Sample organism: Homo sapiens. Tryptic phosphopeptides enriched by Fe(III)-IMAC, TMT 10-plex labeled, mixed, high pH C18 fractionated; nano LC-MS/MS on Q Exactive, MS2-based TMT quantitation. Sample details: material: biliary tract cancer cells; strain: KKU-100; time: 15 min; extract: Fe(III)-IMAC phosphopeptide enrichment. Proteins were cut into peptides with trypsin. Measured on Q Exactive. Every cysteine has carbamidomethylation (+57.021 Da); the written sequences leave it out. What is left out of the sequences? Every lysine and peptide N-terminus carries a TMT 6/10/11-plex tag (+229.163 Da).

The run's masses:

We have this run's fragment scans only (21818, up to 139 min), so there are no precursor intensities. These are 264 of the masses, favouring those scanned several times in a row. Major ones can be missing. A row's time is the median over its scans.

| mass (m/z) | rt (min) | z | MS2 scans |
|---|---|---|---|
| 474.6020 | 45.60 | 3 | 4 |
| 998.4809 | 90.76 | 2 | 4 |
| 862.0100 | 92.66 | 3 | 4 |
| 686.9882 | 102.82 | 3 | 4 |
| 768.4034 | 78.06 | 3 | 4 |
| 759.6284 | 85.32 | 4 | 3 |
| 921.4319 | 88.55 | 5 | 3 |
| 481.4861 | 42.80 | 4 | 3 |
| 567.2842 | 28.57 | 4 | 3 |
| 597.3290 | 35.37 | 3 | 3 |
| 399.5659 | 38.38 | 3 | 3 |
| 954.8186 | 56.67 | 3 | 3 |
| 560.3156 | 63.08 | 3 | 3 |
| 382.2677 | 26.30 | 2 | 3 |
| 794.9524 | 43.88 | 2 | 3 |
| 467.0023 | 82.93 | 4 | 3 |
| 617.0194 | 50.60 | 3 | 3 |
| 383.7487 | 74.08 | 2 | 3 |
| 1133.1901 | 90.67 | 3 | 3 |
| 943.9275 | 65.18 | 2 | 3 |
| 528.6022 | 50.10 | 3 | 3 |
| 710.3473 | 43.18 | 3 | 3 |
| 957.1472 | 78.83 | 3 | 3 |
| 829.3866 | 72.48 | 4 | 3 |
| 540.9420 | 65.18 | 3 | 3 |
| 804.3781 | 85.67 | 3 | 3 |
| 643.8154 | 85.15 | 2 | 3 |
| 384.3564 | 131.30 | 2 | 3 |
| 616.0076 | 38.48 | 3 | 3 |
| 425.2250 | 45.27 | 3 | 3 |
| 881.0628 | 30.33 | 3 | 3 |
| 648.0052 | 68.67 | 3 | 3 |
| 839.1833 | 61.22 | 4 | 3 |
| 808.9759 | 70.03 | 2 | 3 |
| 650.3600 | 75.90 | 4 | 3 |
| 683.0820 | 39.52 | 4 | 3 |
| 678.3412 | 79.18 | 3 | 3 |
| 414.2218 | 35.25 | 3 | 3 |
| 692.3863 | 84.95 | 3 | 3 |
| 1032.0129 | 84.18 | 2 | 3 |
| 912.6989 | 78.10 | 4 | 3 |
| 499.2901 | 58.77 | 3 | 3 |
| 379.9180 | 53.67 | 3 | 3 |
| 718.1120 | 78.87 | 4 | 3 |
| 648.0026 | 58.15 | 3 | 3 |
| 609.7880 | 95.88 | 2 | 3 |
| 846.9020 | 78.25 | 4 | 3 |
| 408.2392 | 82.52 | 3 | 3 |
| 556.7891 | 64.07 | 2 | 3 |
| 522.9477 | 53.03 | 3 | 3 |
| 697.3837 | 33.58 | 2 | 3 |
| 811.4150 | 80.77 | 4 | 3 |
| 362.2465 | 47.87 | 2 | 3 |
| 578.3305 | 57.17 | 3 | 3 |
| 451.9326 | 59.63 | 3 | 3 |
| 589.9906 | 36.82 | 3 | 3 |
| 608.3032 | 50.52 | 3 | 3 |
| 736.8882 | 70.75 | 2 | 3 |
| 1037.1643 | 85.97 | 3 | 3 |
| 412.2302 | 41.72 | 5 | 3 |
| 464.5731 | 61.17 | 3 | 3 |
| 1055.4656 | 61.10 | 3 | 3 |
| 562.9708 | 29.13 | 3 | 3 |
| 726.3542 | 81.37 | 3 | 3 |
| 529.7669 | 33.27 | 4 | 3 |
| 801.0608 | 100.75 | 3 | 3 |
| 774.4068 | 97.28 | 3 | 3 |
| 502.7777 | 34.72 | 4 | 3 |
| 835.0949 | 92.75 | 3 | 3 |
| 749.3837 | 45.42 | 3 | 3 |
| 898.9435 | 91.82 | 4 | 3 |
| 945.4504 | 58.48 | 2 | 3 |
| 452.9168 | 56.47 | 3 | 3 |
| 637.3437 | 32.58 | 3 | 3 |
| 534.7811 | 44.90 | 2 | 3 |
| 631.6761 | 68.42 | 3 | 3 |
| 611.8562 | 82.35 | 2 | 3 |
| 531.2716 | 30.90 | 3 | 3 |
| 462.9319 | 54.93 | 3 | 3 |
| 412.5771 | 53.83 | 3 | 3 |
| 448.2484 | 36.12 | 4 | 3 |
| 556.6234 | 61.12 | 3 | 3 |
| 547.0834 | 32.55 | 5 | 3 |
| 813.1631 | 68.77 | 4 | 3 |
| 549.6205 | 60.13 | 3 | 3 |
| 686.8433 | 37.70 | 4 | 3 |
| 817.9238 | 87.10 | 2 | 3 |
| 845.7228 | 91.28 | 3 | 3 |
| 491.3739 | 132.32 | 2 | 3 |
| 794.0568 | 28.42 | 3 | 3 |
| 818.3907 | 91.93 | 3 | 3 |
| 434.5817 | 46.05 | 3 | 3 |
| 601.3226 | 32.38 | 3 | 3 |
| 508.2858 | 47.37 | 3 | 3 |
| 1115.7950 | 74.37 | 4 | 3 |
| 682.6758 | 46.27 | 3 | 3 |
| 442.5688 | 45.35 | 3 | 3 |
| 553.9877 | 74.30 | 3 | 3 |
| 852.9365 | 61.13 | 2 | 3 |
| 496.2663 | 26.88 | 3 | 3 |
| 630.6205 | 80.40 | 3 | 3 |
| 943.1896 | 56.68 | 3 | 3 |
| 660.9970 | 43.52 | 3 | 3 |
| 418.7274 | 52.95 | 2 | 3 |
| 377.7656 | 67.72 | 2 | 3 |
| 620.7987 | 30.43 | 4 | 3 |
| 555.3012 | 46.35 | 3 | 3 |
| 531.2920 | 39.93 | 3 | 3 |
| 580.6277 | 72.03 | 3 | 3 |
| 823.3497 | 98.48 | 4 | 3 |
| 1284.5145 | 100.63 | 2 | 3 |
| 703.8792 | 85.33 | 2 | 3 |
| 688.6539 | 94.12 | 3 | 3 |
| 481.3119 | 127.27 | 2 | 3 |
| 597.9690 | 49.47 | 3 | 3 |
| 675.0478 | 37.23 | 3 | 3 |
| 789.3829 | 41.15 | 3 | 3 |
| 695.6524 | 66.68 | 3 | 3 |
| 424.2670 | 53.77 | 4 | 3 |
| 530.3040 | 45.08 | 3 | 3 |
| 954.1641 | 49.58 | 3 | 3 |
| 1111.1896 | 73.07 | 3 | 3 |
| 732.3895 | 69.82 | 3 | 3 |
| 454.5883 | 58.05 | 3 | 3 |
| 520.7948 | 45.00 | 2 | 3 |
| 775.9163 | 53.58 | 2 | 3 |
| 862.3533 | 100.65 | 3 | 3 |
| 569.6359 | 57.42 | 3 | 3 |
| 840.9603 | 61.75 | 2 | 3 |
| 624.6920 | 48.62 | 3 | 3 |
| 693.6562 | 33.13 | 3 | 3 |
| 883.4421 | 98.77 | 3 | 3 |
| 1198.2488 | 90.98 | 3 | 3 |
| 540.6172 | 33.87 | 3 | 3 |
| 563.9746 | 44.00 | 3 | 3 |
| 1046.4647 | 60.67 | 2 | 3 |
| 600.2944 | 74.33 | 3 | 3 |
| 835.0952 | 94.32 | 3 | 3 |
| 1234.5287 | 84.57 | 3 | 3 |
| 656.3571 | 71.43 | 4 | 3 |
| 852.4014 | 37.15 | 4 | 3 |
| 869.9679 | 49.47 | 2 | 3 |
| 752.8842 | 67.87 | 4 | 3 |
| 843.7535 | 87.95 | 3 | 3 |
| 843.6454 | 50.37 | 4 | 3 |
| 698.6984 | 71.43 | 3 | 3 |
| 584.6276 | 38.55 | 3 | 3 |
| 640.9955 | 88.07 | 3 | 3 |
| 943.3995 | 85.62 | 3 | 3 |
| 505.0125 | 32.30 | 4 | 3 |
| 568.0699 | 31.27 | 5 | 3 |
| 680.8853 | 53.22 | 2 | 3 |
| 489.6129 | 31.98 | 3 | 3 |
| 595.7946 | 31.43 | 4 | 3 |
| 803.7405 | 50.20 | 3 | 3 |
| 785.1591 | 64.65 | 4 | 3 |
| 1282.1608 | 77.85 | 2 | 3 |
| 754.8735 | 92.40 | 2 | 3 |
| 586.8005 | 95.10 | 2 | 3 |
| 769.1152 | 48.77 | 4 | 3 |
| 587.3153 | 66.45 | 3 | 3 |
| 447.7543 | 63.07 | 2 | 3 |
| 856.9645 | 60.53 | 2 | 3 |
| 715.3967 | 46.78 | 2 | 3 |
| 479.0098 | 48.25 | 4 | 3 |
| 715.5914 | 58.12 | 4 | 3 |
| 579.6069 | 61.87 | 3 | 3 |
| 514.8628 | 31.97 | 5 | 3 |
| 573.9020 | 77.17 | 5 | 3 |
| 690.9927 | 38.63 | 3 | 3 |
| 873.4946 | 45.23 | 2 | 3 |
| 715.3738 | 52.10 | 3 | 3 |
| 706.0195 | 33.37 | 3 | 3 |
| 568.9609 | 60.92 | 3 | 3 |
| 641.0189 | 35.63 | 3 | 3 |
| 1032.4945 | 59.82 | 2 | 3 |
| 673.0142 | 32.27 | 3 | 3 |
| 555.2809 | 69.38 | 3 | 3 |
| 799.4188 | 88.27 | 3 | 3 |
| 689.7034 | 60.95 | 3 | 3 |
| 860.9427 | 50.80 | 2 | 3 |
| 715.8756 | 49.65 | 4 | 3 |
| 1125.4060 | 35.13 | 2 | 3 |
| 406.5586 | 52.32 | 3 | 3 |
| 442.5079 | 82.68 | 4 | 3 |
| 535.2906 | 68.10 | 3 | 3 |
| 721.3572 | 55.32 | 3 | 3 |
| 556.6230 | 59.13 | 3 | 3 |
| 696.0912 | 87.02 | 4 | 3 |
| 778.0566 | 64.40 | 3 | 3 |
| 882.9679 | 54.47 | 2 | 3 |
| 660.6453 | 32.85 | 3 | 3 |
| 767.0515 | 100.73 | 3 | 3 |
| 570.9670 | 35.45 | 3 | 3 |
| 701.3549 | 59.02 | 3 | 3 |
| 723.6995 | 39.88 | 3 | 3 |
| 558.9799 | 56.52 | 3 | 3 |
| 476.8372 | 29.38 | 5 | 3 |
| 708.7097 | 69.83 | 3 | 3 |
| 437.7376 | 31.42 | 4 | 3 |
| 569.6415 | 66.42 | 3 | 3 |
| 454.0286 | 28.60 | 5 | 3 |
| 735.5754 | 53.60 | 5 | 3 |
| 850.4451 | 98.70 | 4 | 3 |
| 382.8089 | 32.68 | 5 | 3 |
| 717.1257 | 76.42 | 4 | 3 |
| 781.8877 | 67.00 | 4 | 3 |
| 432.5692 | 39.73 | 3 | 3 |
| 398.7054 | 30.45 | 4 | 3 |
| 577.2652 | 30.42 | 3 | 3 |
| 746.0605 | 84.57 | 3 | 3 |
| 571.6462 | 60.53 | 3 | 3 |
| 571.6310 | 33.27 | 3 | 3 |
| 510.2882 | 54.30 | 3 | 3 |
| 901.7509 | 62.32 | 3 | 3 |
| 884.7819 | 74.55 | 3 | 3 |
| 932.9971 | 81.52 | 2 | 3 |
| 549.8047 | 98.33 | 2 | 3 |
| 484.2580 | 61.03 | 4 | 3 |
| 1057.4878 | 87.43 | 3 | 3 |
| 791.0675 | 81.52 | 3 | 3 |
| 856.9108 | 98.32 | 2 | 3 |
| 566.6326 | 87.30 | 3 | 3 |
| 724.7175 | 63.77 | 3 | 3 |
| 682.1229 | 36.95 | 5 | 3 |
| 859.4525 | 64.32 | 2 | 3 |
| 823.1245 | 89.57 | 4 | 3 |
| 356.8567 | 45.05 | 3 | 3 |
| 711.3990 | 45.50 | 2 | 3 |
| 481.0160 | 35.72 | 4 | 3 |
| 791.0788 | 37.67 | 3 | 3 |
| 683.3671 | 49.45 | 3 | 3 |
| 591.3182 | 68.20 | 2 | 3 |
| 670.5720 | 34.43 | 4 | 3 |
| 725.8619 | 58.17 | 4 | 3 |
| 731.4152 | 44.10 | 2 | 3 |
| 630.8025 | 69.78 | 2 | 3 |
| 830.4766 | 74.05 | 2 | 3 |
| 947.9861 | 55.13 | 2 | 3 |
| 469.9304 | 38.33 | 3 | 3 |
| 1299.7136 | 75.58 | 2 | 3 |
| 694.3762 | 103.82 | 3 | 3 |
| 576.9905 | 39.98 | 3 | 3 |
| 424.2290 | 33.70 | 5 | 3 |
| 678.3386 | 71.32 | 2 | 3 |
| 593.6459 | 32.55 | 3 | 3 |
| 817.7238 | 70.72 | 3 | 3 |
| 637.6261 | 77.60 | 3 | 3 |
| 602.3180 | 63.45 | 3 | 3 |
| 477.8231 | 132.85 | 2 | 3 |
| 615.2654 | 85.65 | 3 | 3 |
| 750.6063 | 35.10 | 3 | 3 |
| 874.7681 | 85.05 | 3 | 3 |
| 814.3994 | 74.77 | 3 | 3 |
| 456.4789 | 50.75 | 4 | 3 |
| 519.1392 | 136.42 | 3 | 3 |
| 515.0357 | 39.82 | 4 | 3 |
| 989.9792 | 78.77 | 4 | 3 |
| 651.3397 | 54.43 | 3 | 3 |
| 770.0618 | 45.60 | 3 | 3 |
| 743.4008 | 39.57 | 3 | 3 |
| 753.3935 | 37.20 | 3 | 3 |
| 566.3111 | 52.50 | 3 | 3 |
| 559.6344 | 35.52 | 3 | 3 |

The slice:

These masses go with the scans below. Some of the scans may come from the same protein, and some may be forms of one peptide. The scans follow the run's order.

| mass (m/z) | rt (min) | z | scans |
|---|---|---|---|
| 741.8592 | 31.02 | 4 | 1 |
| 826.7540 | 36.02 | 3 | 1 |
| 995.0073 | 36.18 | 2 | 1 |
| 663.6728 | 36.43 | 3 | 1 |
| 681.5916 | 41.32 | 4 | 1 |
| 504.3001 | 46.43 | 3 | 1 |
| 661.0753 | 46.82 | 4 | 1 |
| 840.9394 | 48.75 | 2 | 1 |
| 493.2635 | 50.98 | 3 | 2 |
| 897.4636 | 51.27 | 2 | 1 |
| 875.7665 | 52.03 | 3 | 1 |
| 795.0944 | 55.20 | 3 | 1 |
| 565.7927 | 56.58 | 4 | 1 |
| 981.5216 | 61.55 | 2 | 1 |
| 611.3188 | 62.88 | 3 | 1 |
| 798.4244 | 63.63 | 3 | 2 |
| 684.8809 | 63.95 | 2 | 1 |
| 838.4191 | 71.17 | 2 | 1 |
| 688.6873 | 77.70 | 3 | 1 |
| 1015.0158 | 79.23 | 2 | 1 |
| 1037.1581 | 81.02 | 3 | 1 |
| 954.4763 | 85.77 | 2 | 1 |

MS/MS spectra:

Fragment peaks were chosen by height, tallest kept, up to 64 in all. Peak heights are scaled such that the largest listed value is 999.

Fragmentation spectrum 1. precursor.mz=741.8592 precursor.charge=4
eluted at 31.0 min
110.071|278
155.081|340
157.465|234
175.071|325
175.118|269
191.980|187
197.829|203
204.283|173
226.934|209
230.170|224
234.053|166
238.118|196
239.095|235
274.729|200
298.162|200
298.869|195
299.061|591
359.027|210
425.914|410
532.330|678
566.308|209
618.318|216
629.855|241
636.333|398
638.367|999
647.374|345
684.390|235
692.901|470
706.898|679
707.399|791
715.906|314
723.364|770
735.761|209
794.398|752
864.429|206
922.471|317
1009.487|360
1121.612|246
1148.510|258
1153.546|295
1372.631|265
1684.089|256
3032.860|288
ID: KNRHS(ph)PDHPGM(ox)GSSQASSSSSLR
Assignment confidence: 0.99
From: Mediator of RNA polymerase II transcription subunit 19 (MED19, A0JLT2)
Ion assignments:
ion	m/z
immonium H	110.071
internal PG	155.081
internal SS	175.071
y1	175.118
intact tag	230.170
b5-H3PO4^2	532.330
y6-H2O	618.318
b6^2	629.855
y6	636.333
b7-H3PO4^2	638.367
b8-H3PO4^2	706.898
b8-H3PO4^2 13C	707.399
y7	723.364
y8	794.398
y9	922.471
y10	1009.487
y12	1153.546

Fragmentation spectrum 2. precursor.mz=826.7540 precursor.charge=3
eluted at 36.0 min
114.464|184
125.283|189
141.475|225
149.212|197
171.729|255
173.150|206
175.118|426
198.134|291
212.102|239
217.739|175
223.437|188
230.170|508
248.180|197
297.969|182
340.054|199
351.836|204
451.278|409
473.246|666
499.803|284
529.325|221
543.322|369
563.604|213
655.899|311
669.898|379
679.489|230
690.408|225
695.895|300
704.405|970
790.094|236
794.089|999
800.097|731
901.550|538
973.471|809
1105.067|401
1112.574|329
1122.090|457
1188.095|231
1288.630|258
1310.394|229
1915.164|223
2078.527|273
ID: KAENPSPRS(ph)PSSQTPNSR
Assignment confidence: 0.90
From: Denticleless protein homolog (DTL, Q9NZJ0)
Ion assignments:
ion	m/z
y1	175.118
internal NP	212.102
intact tag	230.170
b4^2	451.278
y4	473.246
b5^2	499.803
b6^2	543.322
b8^2	669.898
b9-H3PO4^2	704.405
prec-H3PO4^3	794.089
b4	901.550
y9	973.471

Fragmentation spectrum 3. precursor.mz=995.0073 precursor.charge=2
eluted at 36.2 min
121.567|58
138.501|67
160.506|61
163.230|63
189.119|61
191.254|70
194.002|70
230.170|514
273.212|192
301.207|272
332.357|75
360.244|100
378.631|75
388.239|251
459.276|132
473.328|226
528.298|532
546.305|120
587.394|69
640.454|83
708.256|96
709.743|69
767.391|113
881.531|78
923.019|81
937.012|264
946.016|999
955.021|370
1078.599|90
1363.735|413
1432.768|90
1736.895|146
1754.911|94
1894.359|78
ID: ASAS(ph)PSTSSTSSRPK
Assignment confidence: 0.85
From: Phosphatase and actin regulator 2 (PHACTR2, O75167)
Ion assignments:
ion	m/z
intact tag	230.170
a1	273.212
b1	301.207
a2	360.244
b2	388.239
b3	459.276
y2	473.328
b4-H3PO4	528.298
prec-H3PO4^2	946.016
y8	1078.599
y11	1363.735
y12-H3PO4	1432.768

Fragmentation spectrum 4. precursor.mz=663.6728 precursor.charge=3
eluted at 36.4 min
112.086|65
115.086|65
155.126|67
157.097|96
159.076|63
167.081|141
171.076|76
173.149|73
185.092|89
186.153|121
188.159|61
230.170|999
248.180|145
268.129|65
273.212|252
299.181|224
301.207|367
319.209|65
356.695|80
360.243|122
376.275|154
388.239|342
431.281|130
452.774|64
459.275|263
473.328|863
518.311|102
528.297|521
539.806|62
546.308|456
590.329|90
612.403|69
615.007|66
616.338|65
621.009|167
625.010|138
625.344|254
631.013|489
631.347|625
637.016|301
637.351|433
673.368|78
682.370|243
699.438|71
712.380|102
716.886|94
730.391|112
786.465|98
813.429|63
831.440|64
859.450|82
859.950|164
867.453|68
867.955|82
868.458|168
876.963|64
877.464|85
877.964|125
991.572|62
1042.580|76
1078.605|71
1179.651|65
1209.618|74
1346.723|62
Same neutral mass as scan 3, in a different charge state and at about the same time. Recurring here: that scan's b1, b2, b3, y2 and y8.
ID: ASAS(ph)PSTSSTSSRPK
Assignment confidence: 0.50
Alternative assignments: ASASPS(ph)TSSTSSRPK (confidence 0.45)
The doubt is over which residue is modified.
From: Phosphatase and actin regulator 2 (PHACTR2, O75167)
Ion assignments, assuming the first:
ion	m/z
immonium R-NH3	112.086
internal PS-CO	157.097
internal SA	159.076
internal PS-H2O	167.081
internal PS	185.092
intact tag	230.170
a1	273.212
b1	301.207
a2	360.243
y1	376.275
b2	388.239
a3	431.281
y6^2	452.774
b3	459.275
y2	473.328
b4-H3PO4	528.297
y8^2	539.806
y9^2	590.329
y3-NH3	612.403
b5-H3PO4	625.344
prec-H3PO4^3	631.013
prec-H3PO4^3 13C	631.347
y11-H2O^2	673.368
y11^2	682.370
y4-NH3	699.438
b6-H3PO4	712.380
y12-H3PO4^2	716.886
y5-NH3	786.465
b7-H3PO4	813.429
y7	991.572
y8	1078.605
y9	1179.651

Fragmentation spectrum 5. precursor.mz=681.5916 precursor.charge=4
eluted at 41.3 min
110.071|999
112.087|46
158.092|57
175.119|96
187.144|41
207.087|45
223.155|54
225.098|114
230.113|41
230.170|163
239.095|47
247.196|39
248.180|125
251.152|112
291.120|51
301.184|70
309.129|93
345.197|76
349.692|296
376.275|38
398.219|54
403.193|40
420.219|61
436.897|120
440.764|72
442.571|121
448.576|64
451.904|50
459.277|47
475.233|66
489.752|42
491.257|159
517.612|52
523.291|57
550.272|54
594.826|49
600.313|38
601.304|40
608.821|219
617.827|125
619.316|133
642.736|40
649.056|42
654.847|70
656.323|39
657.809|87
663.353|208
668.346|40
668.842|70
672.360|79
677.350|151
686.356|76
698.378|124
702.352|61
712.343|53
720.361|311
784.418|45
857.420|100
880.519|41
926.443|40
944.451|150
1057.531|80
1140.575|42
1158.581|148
ID: DRQSPLHGNHIT(ph)ISHTQATGSR via the M+1 peak
Assignment confidence: 0.90
From: Glucocorticoid-induced transcript 1 protein (GLCCI1, Q86VQ1)
Ion assignments:
ion	m/z
immonium H	110.071
immonium R-NH3	112.087
y1-NH3	158.092
y1	175.119
internal SH-H2O	207.087
internal SH	225.098
internal TQ	230.113
intact tag	230.170
b2^2	251.152
internal HGN	309.129
b1	345.197
b4-H2O^2	349.692
b5-H2O^2	398.219
y4-NH3	403.193
y4	420.219
y5	491.257
b7-H2O^2	523.291
y6-H2O	601.304
b9-H2O^2	608.821
b9^2	617.827
y6	619.316
internal PLHGNH	656.323
b10-H2O^2	677.350
b10^2	686.356
b4-H2O	698.378
y7-H2O	702.352
y7	720.361
b12-H3PO4^2	784.418
y8	857.420
y9-H2O	926.443
y9	944.451
y10	1057.531
y11-H3PO4	1140.575

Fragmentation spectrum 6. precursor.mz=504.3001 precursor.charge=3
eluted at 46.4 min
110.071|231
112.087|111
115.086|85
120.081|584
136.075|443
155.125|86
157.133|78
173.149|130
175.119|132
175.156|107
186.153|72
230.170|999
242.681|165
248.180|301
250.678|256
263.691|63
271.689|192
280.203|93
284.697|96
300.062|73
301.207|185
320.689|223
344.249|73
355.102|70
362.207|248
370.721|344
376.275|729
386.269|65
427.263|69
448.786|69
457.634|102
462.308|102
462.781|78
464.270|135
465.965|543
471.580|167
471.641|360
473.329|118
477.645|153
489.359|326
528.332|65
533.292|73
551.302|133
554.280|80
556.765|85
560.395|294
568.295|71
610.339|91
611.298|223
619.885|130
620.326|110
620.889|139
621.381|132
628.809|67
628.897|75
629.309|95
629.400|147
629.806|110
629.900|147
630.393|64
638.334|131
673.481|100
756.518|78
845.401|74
ID: RRDT(ph)LAIK
Assignment confidence: 0.99
From: Phosphatase and actin regulator 2 (PHACTR2, O75167)
Ion assignments:
ion	m/z
immonium R-NH3	112.087
intact tag	230.170
b2^2	271.689
b3-NH3^2	320.689
b4-H3PO4^2	370.721
y1	376.275
b1	386.269
b5-H3PO4^2	427.263
b6-H3PO4^2	462.781
prec-H3PO4^3	471.641
y2	489.359
y3	560.395
a3	629.400
y4	673.481
y5-H3PO4	756.518

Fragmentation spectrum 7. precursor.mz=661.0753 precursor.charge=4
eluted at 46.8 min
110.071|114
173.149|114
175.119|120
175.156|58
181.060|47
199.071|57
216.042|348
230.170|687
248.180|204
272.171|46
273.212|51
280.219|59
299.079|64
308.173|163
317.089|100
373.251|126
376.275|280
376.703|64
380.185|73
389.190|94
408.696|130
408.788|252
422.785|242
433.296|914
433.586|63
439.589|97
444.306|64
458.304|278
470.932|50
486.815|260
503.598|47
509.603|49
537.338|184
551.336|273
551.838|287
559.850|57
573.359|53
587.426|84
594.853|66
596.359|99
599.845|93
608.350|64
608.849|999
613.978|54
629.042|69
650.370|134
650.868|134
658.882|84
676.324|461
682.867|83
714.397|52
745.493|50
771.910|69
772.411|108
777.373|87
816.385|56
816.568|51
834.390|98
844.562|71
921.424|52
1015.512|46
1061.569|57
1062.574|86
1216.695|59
ID: KTGVAGEDM(ox)QDNSGTY(ph)GK
Assignment confidence: 0.98
From: Protein kinase C delta type (PRKCD, Q05655)
Ion assignments:
ion	m/z
immonium Y(ph)	216.042
intact tag	230.170
b3^2	373.251
y1	376.275
y4-H2O^2	380.185
y4^2	389.190
y5-H2O^2	408.696
b4^2	422.785
y2	433.296
b5^2	458.304
b6^2	486.815
b7^2	551.336
b7^2 13C	551.838
b1	587.426
b8-H2O^2	599.845
b8^2	608.849
y3	676.324
b3	745.493
y4	777.373
y5-H2O	816.385
a4	816.568
y5	834.390
b4	844.562
y6	921.424
b8	1216.695

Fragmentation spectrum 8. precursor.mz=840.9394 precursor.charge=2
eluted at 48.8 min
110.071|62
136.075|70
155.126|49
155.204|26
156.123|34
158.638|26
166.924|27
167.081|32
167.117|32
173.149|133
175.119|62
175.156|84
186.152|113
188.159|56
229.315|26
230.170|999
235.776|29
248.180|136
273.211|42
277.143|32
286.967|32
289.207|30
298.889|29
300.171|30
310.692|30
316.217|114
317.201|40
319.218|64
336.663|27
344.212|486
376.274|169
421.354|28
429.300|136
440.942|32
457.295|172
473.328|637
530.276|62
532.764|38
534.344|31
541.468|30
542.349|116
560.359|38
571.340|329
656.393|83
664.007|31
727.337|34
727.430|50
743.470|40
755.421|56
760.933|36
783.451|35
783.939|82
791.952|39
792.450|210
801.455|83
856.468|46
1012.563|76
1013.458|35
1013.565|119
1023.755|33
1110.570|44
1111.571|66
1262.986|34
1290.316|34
ID: NINPSTANS(ph)PK
Assignment confidence: 0.99
From: Transcriptional coactivator YAP1 (YAP1, P46937)
Ion assignments:
ion	m/z
intact tag	230.170
a1	316.217
b1	344.212
y1	376.274
a2	429.300
b2	457.295
y2	473.328
y3-H3PO4	542.349
b3	571.340
y4-H3PO4	656.393
y5-H3PO4	727.430
b5	755.421
prec-H3PO4^2	791.952
b6	856.468
y8-H3PO4	1012.563
b9-H3PO4	1110.570

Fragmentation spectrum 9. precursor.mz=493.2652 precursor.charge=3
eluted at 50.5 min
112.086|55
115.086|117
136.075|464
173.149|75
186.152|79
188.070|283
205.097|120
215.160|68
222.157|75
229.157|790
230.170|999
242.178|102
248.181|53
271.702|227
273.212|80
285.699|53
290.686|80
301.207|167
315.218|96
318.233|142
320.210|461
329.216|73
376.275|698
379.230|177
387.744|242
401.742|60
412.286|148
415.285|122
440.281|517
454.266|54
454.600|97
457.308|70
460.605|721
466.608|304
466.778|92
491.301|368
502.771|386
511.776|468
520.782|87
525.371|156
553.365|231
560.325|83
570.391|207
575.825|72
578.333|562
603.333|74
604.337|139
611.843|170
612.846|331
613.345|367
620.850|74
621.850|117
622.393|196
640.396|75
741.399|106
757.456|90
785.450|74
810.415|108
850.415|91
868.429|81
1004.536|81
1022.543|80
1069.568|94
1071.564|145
ID: ARLS(ph)YSDK
Assignment confidence: 0.99
From: Protein kinase C delta type (PRKCD, Q05655)
Ion assignments:
ion	m/z
immonium R-NH3	112.086
immonium Y	136.075
b2^2	229.157
intact tag	230.170
a1	273.212
b3^2	285.699
b1	301.207
b4-H3PO4^2	320.210
y1	376.275
b5-H3PO4^2	401.742
b2-NH3	440.281
b2	457.308
prec-H3PO4^3	460.605
y2	491.301
b7-H3PO4^2	502.771
b3-NH3	553.365
y3-H2O	560.325
b3	570.391
y3	578.333
y4	741.399
y5-H3PO4	810.415
b7-H3PO4	1004.536

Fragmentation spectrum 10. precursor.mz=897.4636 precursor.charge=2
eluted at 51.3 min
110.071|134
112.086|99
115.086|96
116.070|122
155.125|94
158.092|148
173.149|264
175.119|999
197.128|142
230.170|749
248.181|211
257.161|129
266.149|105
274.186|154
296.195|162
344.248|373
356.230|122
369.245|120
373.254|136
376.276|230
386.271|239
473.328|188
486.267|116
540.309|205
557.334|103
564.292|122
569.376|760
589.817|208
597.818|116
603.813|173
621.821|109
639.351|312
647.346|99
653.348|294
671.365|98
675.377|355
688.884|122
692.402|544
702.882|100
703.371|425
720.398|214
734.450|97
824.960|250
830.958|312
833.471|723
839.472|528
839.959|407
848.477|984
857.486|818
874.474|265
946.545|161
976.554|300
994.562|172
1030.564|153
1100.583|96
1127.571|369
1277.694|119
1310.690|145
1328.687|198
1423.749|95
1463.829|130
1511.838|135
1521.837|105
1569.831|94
ID: RGNYPGPSS(ph)PVVVR
Assignment confidence: 0.98
From: Unconventional myosin-IXa (MYO9A, B2RTY4)
Ion assignments:
ion	m/z
immonium R-NH3	112.086
y1-NH3	158.092
y1	175.119
intact tag	230.170
y2-NH3	257.161
y2	274.186
internal PVV	296.195
y3-NH3	356.230
y3	373.254
b1	386.271
b7^2	486.267
b3-NH3	540.309
b3	557.334
b9-H3PO4^2	564.292
y5	569.376
a4	692.402
b4-NH3	703.371
b4	720.398
prec-H3PO4^2	848.477
b6	874.474
y10-H3PO4	976.554
b9-H3PO4	1127.571
y13-H3PO4	1310.690
b13-H3PO4	1521.837

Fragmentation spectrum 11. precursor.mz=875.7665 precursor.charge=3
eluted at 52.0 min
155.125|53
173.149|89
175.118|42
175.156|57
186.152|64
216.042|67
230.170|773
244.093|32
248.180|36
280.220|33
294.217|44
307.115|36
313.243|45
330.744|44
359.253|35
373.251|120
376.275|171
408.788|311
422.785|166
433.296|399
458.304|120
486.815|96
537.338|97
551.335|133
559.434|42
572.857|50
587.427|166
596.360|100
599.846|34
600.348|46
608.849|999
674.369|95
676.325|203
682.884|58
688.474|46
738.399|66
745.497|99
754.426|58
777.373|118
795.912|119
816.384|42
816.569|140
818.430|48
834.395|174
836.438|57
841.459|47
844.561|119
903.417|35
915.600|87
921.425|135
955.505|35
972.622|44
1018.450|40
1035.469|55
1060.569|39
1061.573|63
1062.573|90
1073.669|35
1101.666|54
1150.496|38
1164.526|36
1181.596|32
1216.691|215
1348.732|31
Relative to scan 7, the neutral mass is about 15.99 Da lighter. Recurring here: that scan's b8, b8^2, y1, y2, y3, y4, y5 and y6.
ID: KTGVAGEDMQDNSGTY(ph)GK
Assignment confidence: 0.99
From: Protein kinase C delta type (PRKCD, Q05655)
Ion assignments:
ion	m/z
immonium Y(ph)	216.042
intact tag	230.170
internal QD	244.093
b1^2	294.217
b3^2	373.251
y1	376.275
b4^2	422.785
y2	433.296
b5^2	458.304
b6^2	486.815
b7^2	551.335
a1	559.434
b1	587.427
b8-H2O^2	599.846
b8-H2O^2 13C	600.348
b8^2	608.849
b9^2	674.369
y3	676.325
b2	688.474
b10^2	738.399
b3	745.497
y4	777.373
b11^2	795.912
y5-H2O	816.384
a4	816.569
y5	834.395
b4	844.561
y6-H2O	903.417
b5	915.600
y6	921.425
b6	972.622
y7-NH3	1018.450
y7	1035.469
a7	1073.669
b7	1101.666
y8	1150.496
b8	1216.691

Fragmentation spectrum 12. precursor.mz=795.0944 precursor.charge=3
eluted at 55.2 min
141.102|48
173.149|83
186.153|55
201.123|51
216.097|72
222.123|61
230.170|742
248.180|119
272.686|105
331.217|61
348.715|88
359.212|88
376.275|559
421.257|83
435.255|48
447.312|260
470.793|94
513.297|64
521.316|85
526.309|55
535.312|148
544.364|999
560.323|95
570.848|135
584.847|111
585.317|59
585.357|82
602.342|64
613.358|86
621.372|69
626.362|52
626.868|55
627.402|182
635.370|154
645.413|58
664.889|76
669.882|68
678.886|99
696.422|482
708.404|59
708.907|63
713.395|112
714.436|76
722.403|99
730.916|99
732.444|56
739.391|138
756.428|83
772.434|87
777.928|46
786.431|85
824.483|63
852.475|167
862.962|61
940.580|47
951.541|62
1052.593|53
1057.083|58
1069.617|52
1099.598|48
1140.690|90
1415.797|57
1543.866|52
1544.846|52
ID: ESRPGLVTVTSS(ph)QSTPAK
Assignment confidence: 0.25
Alternative assignments: ESRPGLVTVTSSQST(ph)PAK (confidence 0.25); ESRPGLVTVTSSQS(ph)TPAK (confidence 0.25); ESRPGLVTVTS(ph)SQSTPAK (confidence 0.20)
The doubt is over which residue is modified.
From: Denticleless protein homolog (DTL, Q9NZJ0)
Ion assignments, assuming the first:
ion	m/z
internal VT	201.123
internal QS	216.097
intact tag	230.170
y3^2	272.686
a1	331.217
b1	359.212
y1	376.275
b6^2	435.255
y2	447.312
b8-H2O^2	526.309
b8^2	535.312
y3	544.364
b9^2	584.847
b3-NH3	585.317
b3	602.342
b10-H2O^2	626.362
b10-H2O^2 13C	626.868
y4-H2O	627.402
b10^2	635.370
y4	645.413
b11-H2O^2	669.882
b11^2	678.886
b12-H3PO4^2	713.395
y5-H2O	714.436
y5	732.444
b5-NH3	739.391
b6-NH3	852.475
b7-NH3	951.541
b8-NH3	1052.593
b8	1069.617

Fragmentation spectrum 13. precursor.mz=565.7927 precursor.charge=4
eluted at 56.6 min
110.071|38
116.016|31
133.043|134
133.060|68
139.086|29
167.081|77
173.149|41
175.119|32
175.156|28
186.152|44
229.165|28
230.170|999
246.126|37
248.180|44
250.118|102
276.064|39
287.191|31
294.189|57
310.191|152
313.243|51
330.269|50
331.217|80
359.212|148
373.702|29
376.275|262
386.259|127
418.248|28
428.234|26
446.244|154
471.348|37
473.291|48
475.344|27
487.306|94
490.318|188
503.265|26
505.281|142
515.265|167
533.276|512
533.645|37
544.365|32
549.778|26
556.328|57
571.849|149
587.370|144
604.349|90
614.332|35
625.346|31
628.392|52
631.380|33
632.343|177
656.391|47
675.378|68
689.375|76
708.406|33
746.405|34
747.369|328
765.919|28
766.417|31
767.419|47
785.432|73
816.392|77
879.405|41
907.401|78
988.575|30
ID: ESSVDCLKES(ph)PNK
Assignment confidence: 0.99
From: Unconventional myosin-IXa (MYO9A, B2RTY4)
Ion assignments:
ion	m/z
immonium C(cam)	133.043
intact tag	230.170
internal DC	276.064
y3^2	294.189
a1	331.217
b1	359.212
y1	376.275
a2	418.248
b2-H2O	428.234
b2	446.244
internal LK	471.348
y2-NH3	473.291
internal KE	487.306
y2	490.318
a3	505.281
b3-H2O	515.265
b3	533.276
y6-H3PO4^2	571.849
y3	587.370
a4	604.349
b4-H2O	614.332
y7-H3PO4^2	628.392
internal CLK	631.380
b4	632.343
y4-H3PO4	656.391
b8^2	689.375
y8-H3PO4^2	708.406
internal DCLK	746.405
b5	747.369
y9-H3PO4^2	765.919
y9-H3PO4^2 13C	766.417
y5-H3PO4	785.432
a6	879.405
b6	907.401

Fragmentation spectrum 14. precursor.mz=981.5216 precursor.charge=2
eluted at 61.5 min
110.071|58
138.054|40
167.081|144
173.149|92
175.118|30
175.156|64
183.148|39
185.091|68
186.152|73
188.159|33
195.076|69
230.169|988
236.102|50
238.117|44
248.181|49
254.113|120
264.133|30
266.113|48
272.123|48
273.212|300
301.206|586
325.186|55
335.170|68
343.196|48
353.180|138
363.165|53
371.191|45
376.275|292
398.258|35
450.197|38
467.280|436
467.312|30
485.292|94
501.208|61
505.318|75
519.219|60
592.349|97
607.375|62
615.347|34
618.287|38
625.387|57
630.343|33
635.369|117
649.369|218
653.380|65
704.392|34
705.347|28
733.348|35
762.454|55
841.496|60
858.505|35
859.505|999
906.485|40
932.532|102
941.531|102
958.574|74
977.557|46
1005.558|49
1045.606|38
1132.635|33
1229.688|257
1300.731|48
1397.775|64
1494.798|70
ID: unassigned

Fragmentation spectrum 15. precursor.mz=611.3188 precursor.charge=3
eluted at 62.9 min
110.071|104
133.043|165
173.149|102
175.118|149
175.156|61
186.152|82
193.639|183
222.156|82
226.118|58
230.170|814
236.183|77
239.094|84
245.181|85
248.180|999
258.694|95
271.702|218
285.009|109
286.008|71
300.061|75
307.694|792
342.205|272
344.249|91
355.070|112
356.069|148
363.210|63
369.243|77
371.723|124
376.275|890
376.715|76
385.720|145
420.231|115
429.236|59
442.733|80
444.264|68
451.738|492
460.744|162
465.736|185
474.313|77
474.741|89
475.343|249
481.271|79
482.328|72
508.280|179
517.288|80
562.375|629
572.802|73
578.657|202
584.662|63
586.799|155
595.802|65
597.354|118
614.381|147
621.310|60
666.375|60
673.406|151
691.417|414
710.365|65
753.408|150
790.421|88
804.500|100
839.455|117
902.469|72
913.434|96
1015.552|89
ID: RLDS(ph)SCLESVK
Assignment confidence: 0.90
Alternative assignments: RLDSS(ph)CLESVK (confidence 0.05)
The doubt is over which residue is modified.
From: Denticleless protein homolog (DTL, Q9NZJ0)
Ion assignments, assuming the first:
ion	m/z
immonium C(cam)	133.043
b1^2	193.639
intact tag	230.170
b3^2	307.694
b4-H3PO4^2	342.205
y1	376.275
b5-H3PO4^2	385.720
internal LESV	429.236
b6-H3PO4^2	465.736
y2	475.343
b2-NH3	482.328
y3	562.375
prec-H3PO4^3	578.657
b8-H3PO4^2	586.799
b3-NH3	597.354
b3	614.381
y4-H2O	673.406
y4	691.417
y5	804.500

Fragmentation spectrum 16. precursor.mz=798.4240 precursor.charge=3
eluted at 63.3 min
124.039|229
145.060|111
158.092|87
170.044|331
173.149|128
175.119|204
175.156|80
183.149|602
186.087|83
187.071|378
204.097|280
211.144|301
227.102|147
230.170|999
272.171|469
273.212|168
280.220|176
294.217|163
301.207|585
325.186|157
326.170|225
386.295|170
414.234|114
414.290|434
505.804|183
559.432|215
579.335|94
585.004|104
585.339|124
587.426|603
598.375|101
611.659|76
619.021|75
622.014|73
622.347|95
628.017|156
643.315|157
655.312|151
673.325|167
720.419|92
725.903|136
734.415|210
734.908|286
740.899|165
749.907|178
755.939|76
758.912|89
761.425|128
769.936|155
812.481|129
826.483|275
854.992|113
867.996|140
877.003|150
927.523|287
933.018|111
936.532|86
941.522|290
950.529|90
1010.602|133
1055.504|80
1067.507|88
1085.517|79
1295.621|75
ID: KPENT(ph)TRAEALTEPLNA
Assignment confidence: 0.95
From: CKLF-like MARVEL transmembrane domain-containing protein 6 (CMTM6, Q9NX76)
Ion assignments:
ion	m/z
y2-H2O	186.087
y2-NH3	187.071
y2	204.097
intact tag	230.170
b1^2	294.217
internal PLN	325.186
y4	414.234
b5-H3PO4^2	505.804
a1	559.432
b1	587.426
b9-H3PO4^2	734.415
b10-H3PO4^2	769.936
b11-H3PO4^2	826.483
b12-H3PO4^2	877.003
b13-H3PO4^2	941.522
b5-H3PO4	1010.602

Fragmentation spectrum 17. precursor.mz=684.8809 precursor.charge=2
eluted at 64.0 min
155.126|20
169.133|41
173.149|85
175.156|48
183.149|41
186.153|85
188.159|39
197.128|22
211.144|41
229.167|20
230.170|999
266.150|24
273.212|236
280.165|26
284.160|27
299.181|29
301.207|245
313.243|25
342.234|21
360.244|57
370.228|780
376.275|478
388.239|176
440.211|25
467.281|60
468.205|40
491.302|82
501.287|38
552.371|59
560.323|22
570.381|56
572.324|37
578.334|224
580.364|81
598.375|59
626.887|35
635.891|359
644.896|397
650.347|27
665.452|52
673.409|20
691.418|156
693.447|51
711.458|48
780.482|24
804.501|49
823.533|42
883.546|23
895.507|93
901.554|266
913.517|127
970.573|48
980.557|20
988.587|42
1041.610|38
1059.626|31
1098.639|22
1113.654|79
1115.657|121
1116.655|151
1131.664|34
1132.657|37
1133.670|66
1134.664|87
ID: AS(ph)PLLSDK
Assignment confidence: 0.99
From: Dedicator of cytokinesis protein 4 (DOCK4, Q8N1I0)
Ion assignments:
ion	m/z
internal PL-CO	183.149
internal PL	211.144
intact tag	230.170
a1	273.212
b1	301.207
b2-H3PO4	370.228
y1	376.275
a2	440.211
b3-H3PO4	467.281
b2	468.205
y2	491.302
y3-H2O	560.323
y3	578.334
b4-H3PO4	580.364
prec-H3PO4^2	635.891
y4-H2O	673.409
y4	691.418
b5-H3PO4	693.447
b6-H3PO4	780.482
y5	804.501
y6-H2O	883.546
b7-H3PO4	895.507
y6	901.554
y7-H3PO4	970.573

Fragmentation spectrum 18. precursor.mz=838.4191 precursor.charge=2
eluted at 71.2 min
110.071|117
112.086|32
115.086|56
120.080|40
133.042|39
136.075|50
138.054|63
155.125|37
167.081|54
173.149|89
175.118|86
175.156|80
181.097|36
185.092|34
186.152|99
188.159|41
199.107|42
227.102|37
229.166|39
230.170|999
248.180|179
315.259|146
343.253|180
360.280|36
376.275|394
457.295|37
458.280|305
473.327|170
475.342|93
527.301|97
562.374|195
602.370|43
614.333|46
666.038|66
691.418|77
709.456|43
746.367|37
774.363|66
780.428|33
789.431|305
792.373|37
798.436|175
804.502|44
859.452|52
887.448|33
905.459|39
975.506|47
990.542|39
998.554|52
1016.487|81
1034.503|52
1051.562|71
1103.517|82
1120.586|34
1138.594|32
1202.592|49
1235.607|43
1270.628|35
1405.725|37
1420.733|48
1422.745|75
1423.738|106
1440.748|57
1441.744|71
Compared with scan 15, this peptide measures about 156.11 Da lighter. Shared peaks include scan 15's y1, y2, y3, y4 and y5. Shifted by that mass: scan 15's b3 to 458.280 (b2 here).
ID: LDS(ph)SCLESVK
Assignment confidence: 0.98
From: Denticleless protein homolog (DTL, Q9NZJ0)
Ion assignments:
ion	m/z
immonium C(cam)	133.042
intact tag	230.170
a1	315.259
b1	343.253
y1	376.275
b2	458.280
y2	475.342
b3-H3PO4	527.301
y3	562.374
b4-H3PO4	614.333
y4	691.418
b5-H3PO4	774.363
prec-H3PO4^2	789.431
y5	804.502
b6-H3PO4	887.448
b7-H3PO4	1016.487
y7	1051.562
b8-H3PO4	1103.517
y8-H3PO4	1120.586
b9-H3PO4	1202.592
y9-H3PO4	1235.607

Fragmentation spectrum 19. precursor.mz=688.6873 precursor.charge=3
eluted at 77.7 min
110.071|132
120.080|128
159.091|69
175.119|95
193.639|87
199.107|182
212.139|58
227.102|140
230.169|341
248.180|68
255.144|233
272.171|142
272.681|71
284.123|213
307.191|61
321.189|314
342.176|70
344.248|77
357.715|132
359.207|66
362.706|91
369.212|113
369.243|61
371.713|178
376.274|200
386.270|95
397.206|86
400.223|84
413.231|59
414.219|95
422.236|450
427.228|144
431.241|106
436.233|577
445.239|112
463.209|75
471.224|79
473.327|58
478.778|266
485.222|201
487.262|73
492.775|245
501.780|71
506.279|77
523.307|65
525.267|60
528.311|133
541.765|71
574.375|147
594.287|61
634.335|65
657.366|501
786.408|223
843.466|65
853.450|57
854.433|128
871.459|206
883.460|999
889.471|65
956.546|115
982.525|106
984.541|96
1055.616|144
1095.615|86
ID: RWS(ph)TELVPEGLQSPR
Assignment confidence: 0.95
Alternative assignments: RWST(ph)ELVPEGLQSPR (confidence 0.05)
The doubt is over which residue is modified.
From: Unconventional myosin-IXa (MYO9A, B2RTY4)
Ion assignments, assuming the first:
ion	m/z
immonium W	159.091
y1	175.119
b1^2	193.639
internal PE-CO	199.107
internal PE	227.102
intact tag	230.169
y2-NH3	255.144
y2	272.171
internal PEG	284.123
b3-H3PO4^2	321.189
y3-NH3	342.176
y3	359.207
b4-H3PO4^2	371.713
b1	386.270
internal PEGL	397.206
b5-H3PO4^2	436.233
b5^2	485.222
y4	487.262
b6-H3PO4^2	492.775
internal PEGLQ	525.267
b6^2	541.765
y6	657.366
y7	786.408
b5-H3PO4	871.459
y8	883.460
y9	982.525
b6-H3PO4	984.541
y10	1095.615

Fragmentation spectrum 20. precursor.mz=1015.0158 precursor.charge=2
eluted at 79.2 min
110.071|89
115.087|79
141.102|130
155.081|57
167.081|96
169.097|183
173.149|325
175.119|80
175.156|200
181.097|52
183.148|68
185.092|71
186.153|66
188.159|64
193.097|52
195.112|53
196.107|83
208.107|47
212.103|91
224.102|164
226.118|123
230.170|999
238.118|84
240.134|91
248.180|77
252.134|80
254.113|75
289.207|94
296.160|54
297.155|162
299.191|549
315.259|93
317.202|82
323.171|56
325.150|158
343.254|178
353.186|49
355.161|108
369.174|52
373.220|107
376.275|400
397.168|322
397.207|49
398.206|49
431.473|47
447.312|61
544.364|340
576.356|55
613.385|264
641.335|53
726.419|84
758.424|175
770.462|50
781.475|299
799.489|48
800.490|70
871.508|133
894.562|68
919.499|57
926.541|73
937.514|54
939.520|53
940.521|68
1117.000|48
ID: S(ph)PPTTMLLPAS(ph)PAK
Assignment confidence: 0.95
From: HMG domain-containing protein 4 (HMGXB4, Q9UGU5)
Ion assignments:
ion	m/z
intact tag	230.170
internal PPT	296.160
a1	369.174
y1	376.275
b1	397.168
internal PPTT	397.207
y2	447.312
y3	544.364
y4-H3PO4	613.385
internal PPTTML	641.335
y6-H3PO4	781.475
y7-H3PO4	894.562
b7-H3PO4	939.520

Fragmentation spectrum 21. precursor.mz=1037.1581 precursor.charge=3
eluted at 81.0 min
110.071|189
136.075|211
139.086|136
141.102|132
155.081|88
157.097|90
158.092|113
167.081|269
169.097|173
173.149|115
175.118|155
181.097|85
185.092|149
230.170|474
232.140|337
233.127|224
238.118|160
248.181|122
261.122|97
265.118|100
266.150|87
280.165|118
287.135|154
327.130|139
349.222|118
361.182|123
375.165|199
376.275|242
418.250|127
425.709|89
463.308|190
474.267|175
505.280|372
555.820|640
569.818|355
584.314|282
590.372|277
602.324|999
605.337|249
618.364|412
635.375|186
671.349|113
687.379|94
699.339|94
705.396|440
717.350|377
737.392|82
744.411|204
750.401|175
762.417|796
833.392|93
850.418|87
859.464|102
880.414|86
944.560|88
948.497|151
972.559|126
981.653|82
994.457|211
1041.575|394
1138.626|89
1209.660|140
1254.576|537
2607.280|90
ID: no peptide assigned

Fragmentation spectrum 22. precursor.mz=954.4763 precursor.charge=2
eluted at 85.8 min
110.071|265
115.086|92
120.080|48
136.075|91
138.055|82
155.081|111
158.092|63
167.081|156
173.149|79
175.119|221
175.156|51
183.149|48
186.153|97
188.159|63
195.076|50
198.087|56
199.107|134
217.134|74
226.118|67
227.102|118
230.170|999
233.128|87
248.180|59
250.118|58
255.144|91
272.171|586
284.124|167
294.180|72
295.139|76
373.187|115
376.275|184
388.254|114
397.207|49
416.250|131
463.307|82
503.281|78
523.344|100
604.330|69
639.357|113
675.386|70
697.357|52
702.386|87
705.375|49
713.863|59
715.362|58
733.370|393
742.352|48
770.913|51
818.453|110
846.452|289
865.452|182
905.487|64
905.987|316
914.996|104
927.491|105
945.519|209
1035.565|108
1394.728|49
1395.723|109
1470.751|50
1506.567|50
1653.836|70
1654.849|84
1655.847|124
ID: WSTELVPEGLQS(ph)PR
Assignment confidence: 0.99
From: Unconventional myosin-IXa (MYO9A, B2RTY4)
Ion assignments:
ion	m/z
y1-NH3	158.092
y1	175.119
intact tag	230.170
y2-NH3	255.144
y2	272.171
internal PEG	284.124
a1	388.254
internal PEGL	397.207
b1	416.250
b2	503.281
b3	604.330
y6-H3PO4	639.357
a4	705.375
b4-H2O	715.362
b4	733.370
b5	846.452
y8-H3PO4	865.452
prec-H3PO4^2	905.487
b6	945.519
y13-H3PO4	1394.728

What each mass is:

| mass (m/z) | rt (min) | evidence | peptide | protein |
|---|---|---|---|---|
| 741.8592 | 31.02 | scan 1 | KNRHS(ph)PDHPGM(ox)GSSQASSSSSLR | MED19 |
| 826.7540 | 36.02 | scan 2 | KAENPSPRS(ph)PSSQTPNSR | DTL |
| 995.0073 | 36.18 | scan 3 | ASAS(ph)PSTSSTSSRPK | PHACTR2 |
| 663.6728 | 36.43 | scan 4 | ASAS(ph)PSTSSTSSRPK (site uncertain) | PHACTR2 |
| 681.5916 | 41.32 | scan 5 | DRQSPLHGNHIT(ph)ISHTQATGSR via the M+1 peak | GLCCI1 |
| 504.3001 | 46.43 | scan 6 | RRDT(ph)LAIK | PHACTR2 |
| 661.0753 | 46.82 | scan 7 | KTGVAGEDM(ox)QDNSGTY(ph)GK | PRKCD |
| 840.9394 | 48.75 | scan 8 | NINPSTANS(ph)PK | YAP1 |
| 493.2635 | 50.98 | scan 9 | ARLS(ph)YSDK | PRKCD |
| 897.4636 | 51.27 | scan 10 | RGNYPGPSS(ph)PVVVR | MYO9A |
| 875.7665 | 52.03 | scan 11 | KTGVAGEDMQDNSGTY(ph)GK | PRKCD |
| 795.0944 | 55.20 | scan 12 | ESRPGLVTVTSS(ph)QSTPAK (site uncertain) | DTL |
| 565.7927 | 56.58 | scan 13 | ESSVDCLKES(ph)PNK | MYO9A |
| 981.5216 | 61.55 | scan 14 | unlabelled | - |
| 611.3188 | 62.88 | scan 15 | RLDS(ph)SCLESVK (site uncertain) | DTL |
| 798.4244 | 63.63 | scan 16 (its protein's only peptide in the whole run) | KPENT(ph)TRAEALTEPLNA | CMTM6 (rests on one peptide) |
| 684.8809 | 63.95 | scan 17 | AS(ph)PLLSDK | DOCK4 |
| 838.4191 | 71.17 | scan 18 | LDS(ph)SCLESVK | DTL |
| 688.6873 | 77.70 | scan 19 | RWS(ph)TELVPEGLQSPR (site uncertain) | MYO9A |
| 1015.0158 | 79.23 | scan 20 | S(ph)PPTTMLLPAS(ph)PAK | HMGXB4 |
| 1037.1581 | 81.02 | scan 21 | unlabelled | - |
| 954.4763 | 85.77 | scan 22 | WSTELVPEGLQS(ph)PR | MYO9A |

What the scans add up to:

- Scans 2, 12, 15 and 18: 4 peptides of Denticleless protein homolog (DTL, Q9NZJ0). These scans cover residues 415-432, 554-564 and 671-688 of its 730 residues.
- Scans 3, 4 and 6: 2 peptides of Phosphatase and actin regulator 2 (PHACTR2, O75167). These scans cover residues 234-248 and 475-482 of its 634 residues.
- Scans 7, 9 and 11: 2 peptides of Protein kinase C delta type (PRKCD, Q05655). These scans cover residues 319-336 and 642-649 of its 676 residues.
- Scans 10, 13, 19 and 22: 4 peptides of Unconventional myosin-IXa (MYO9A, B2RTY4). These scans cover residues 1221-1233, 1305-1319 and 2286-2299 of its 2548 residues.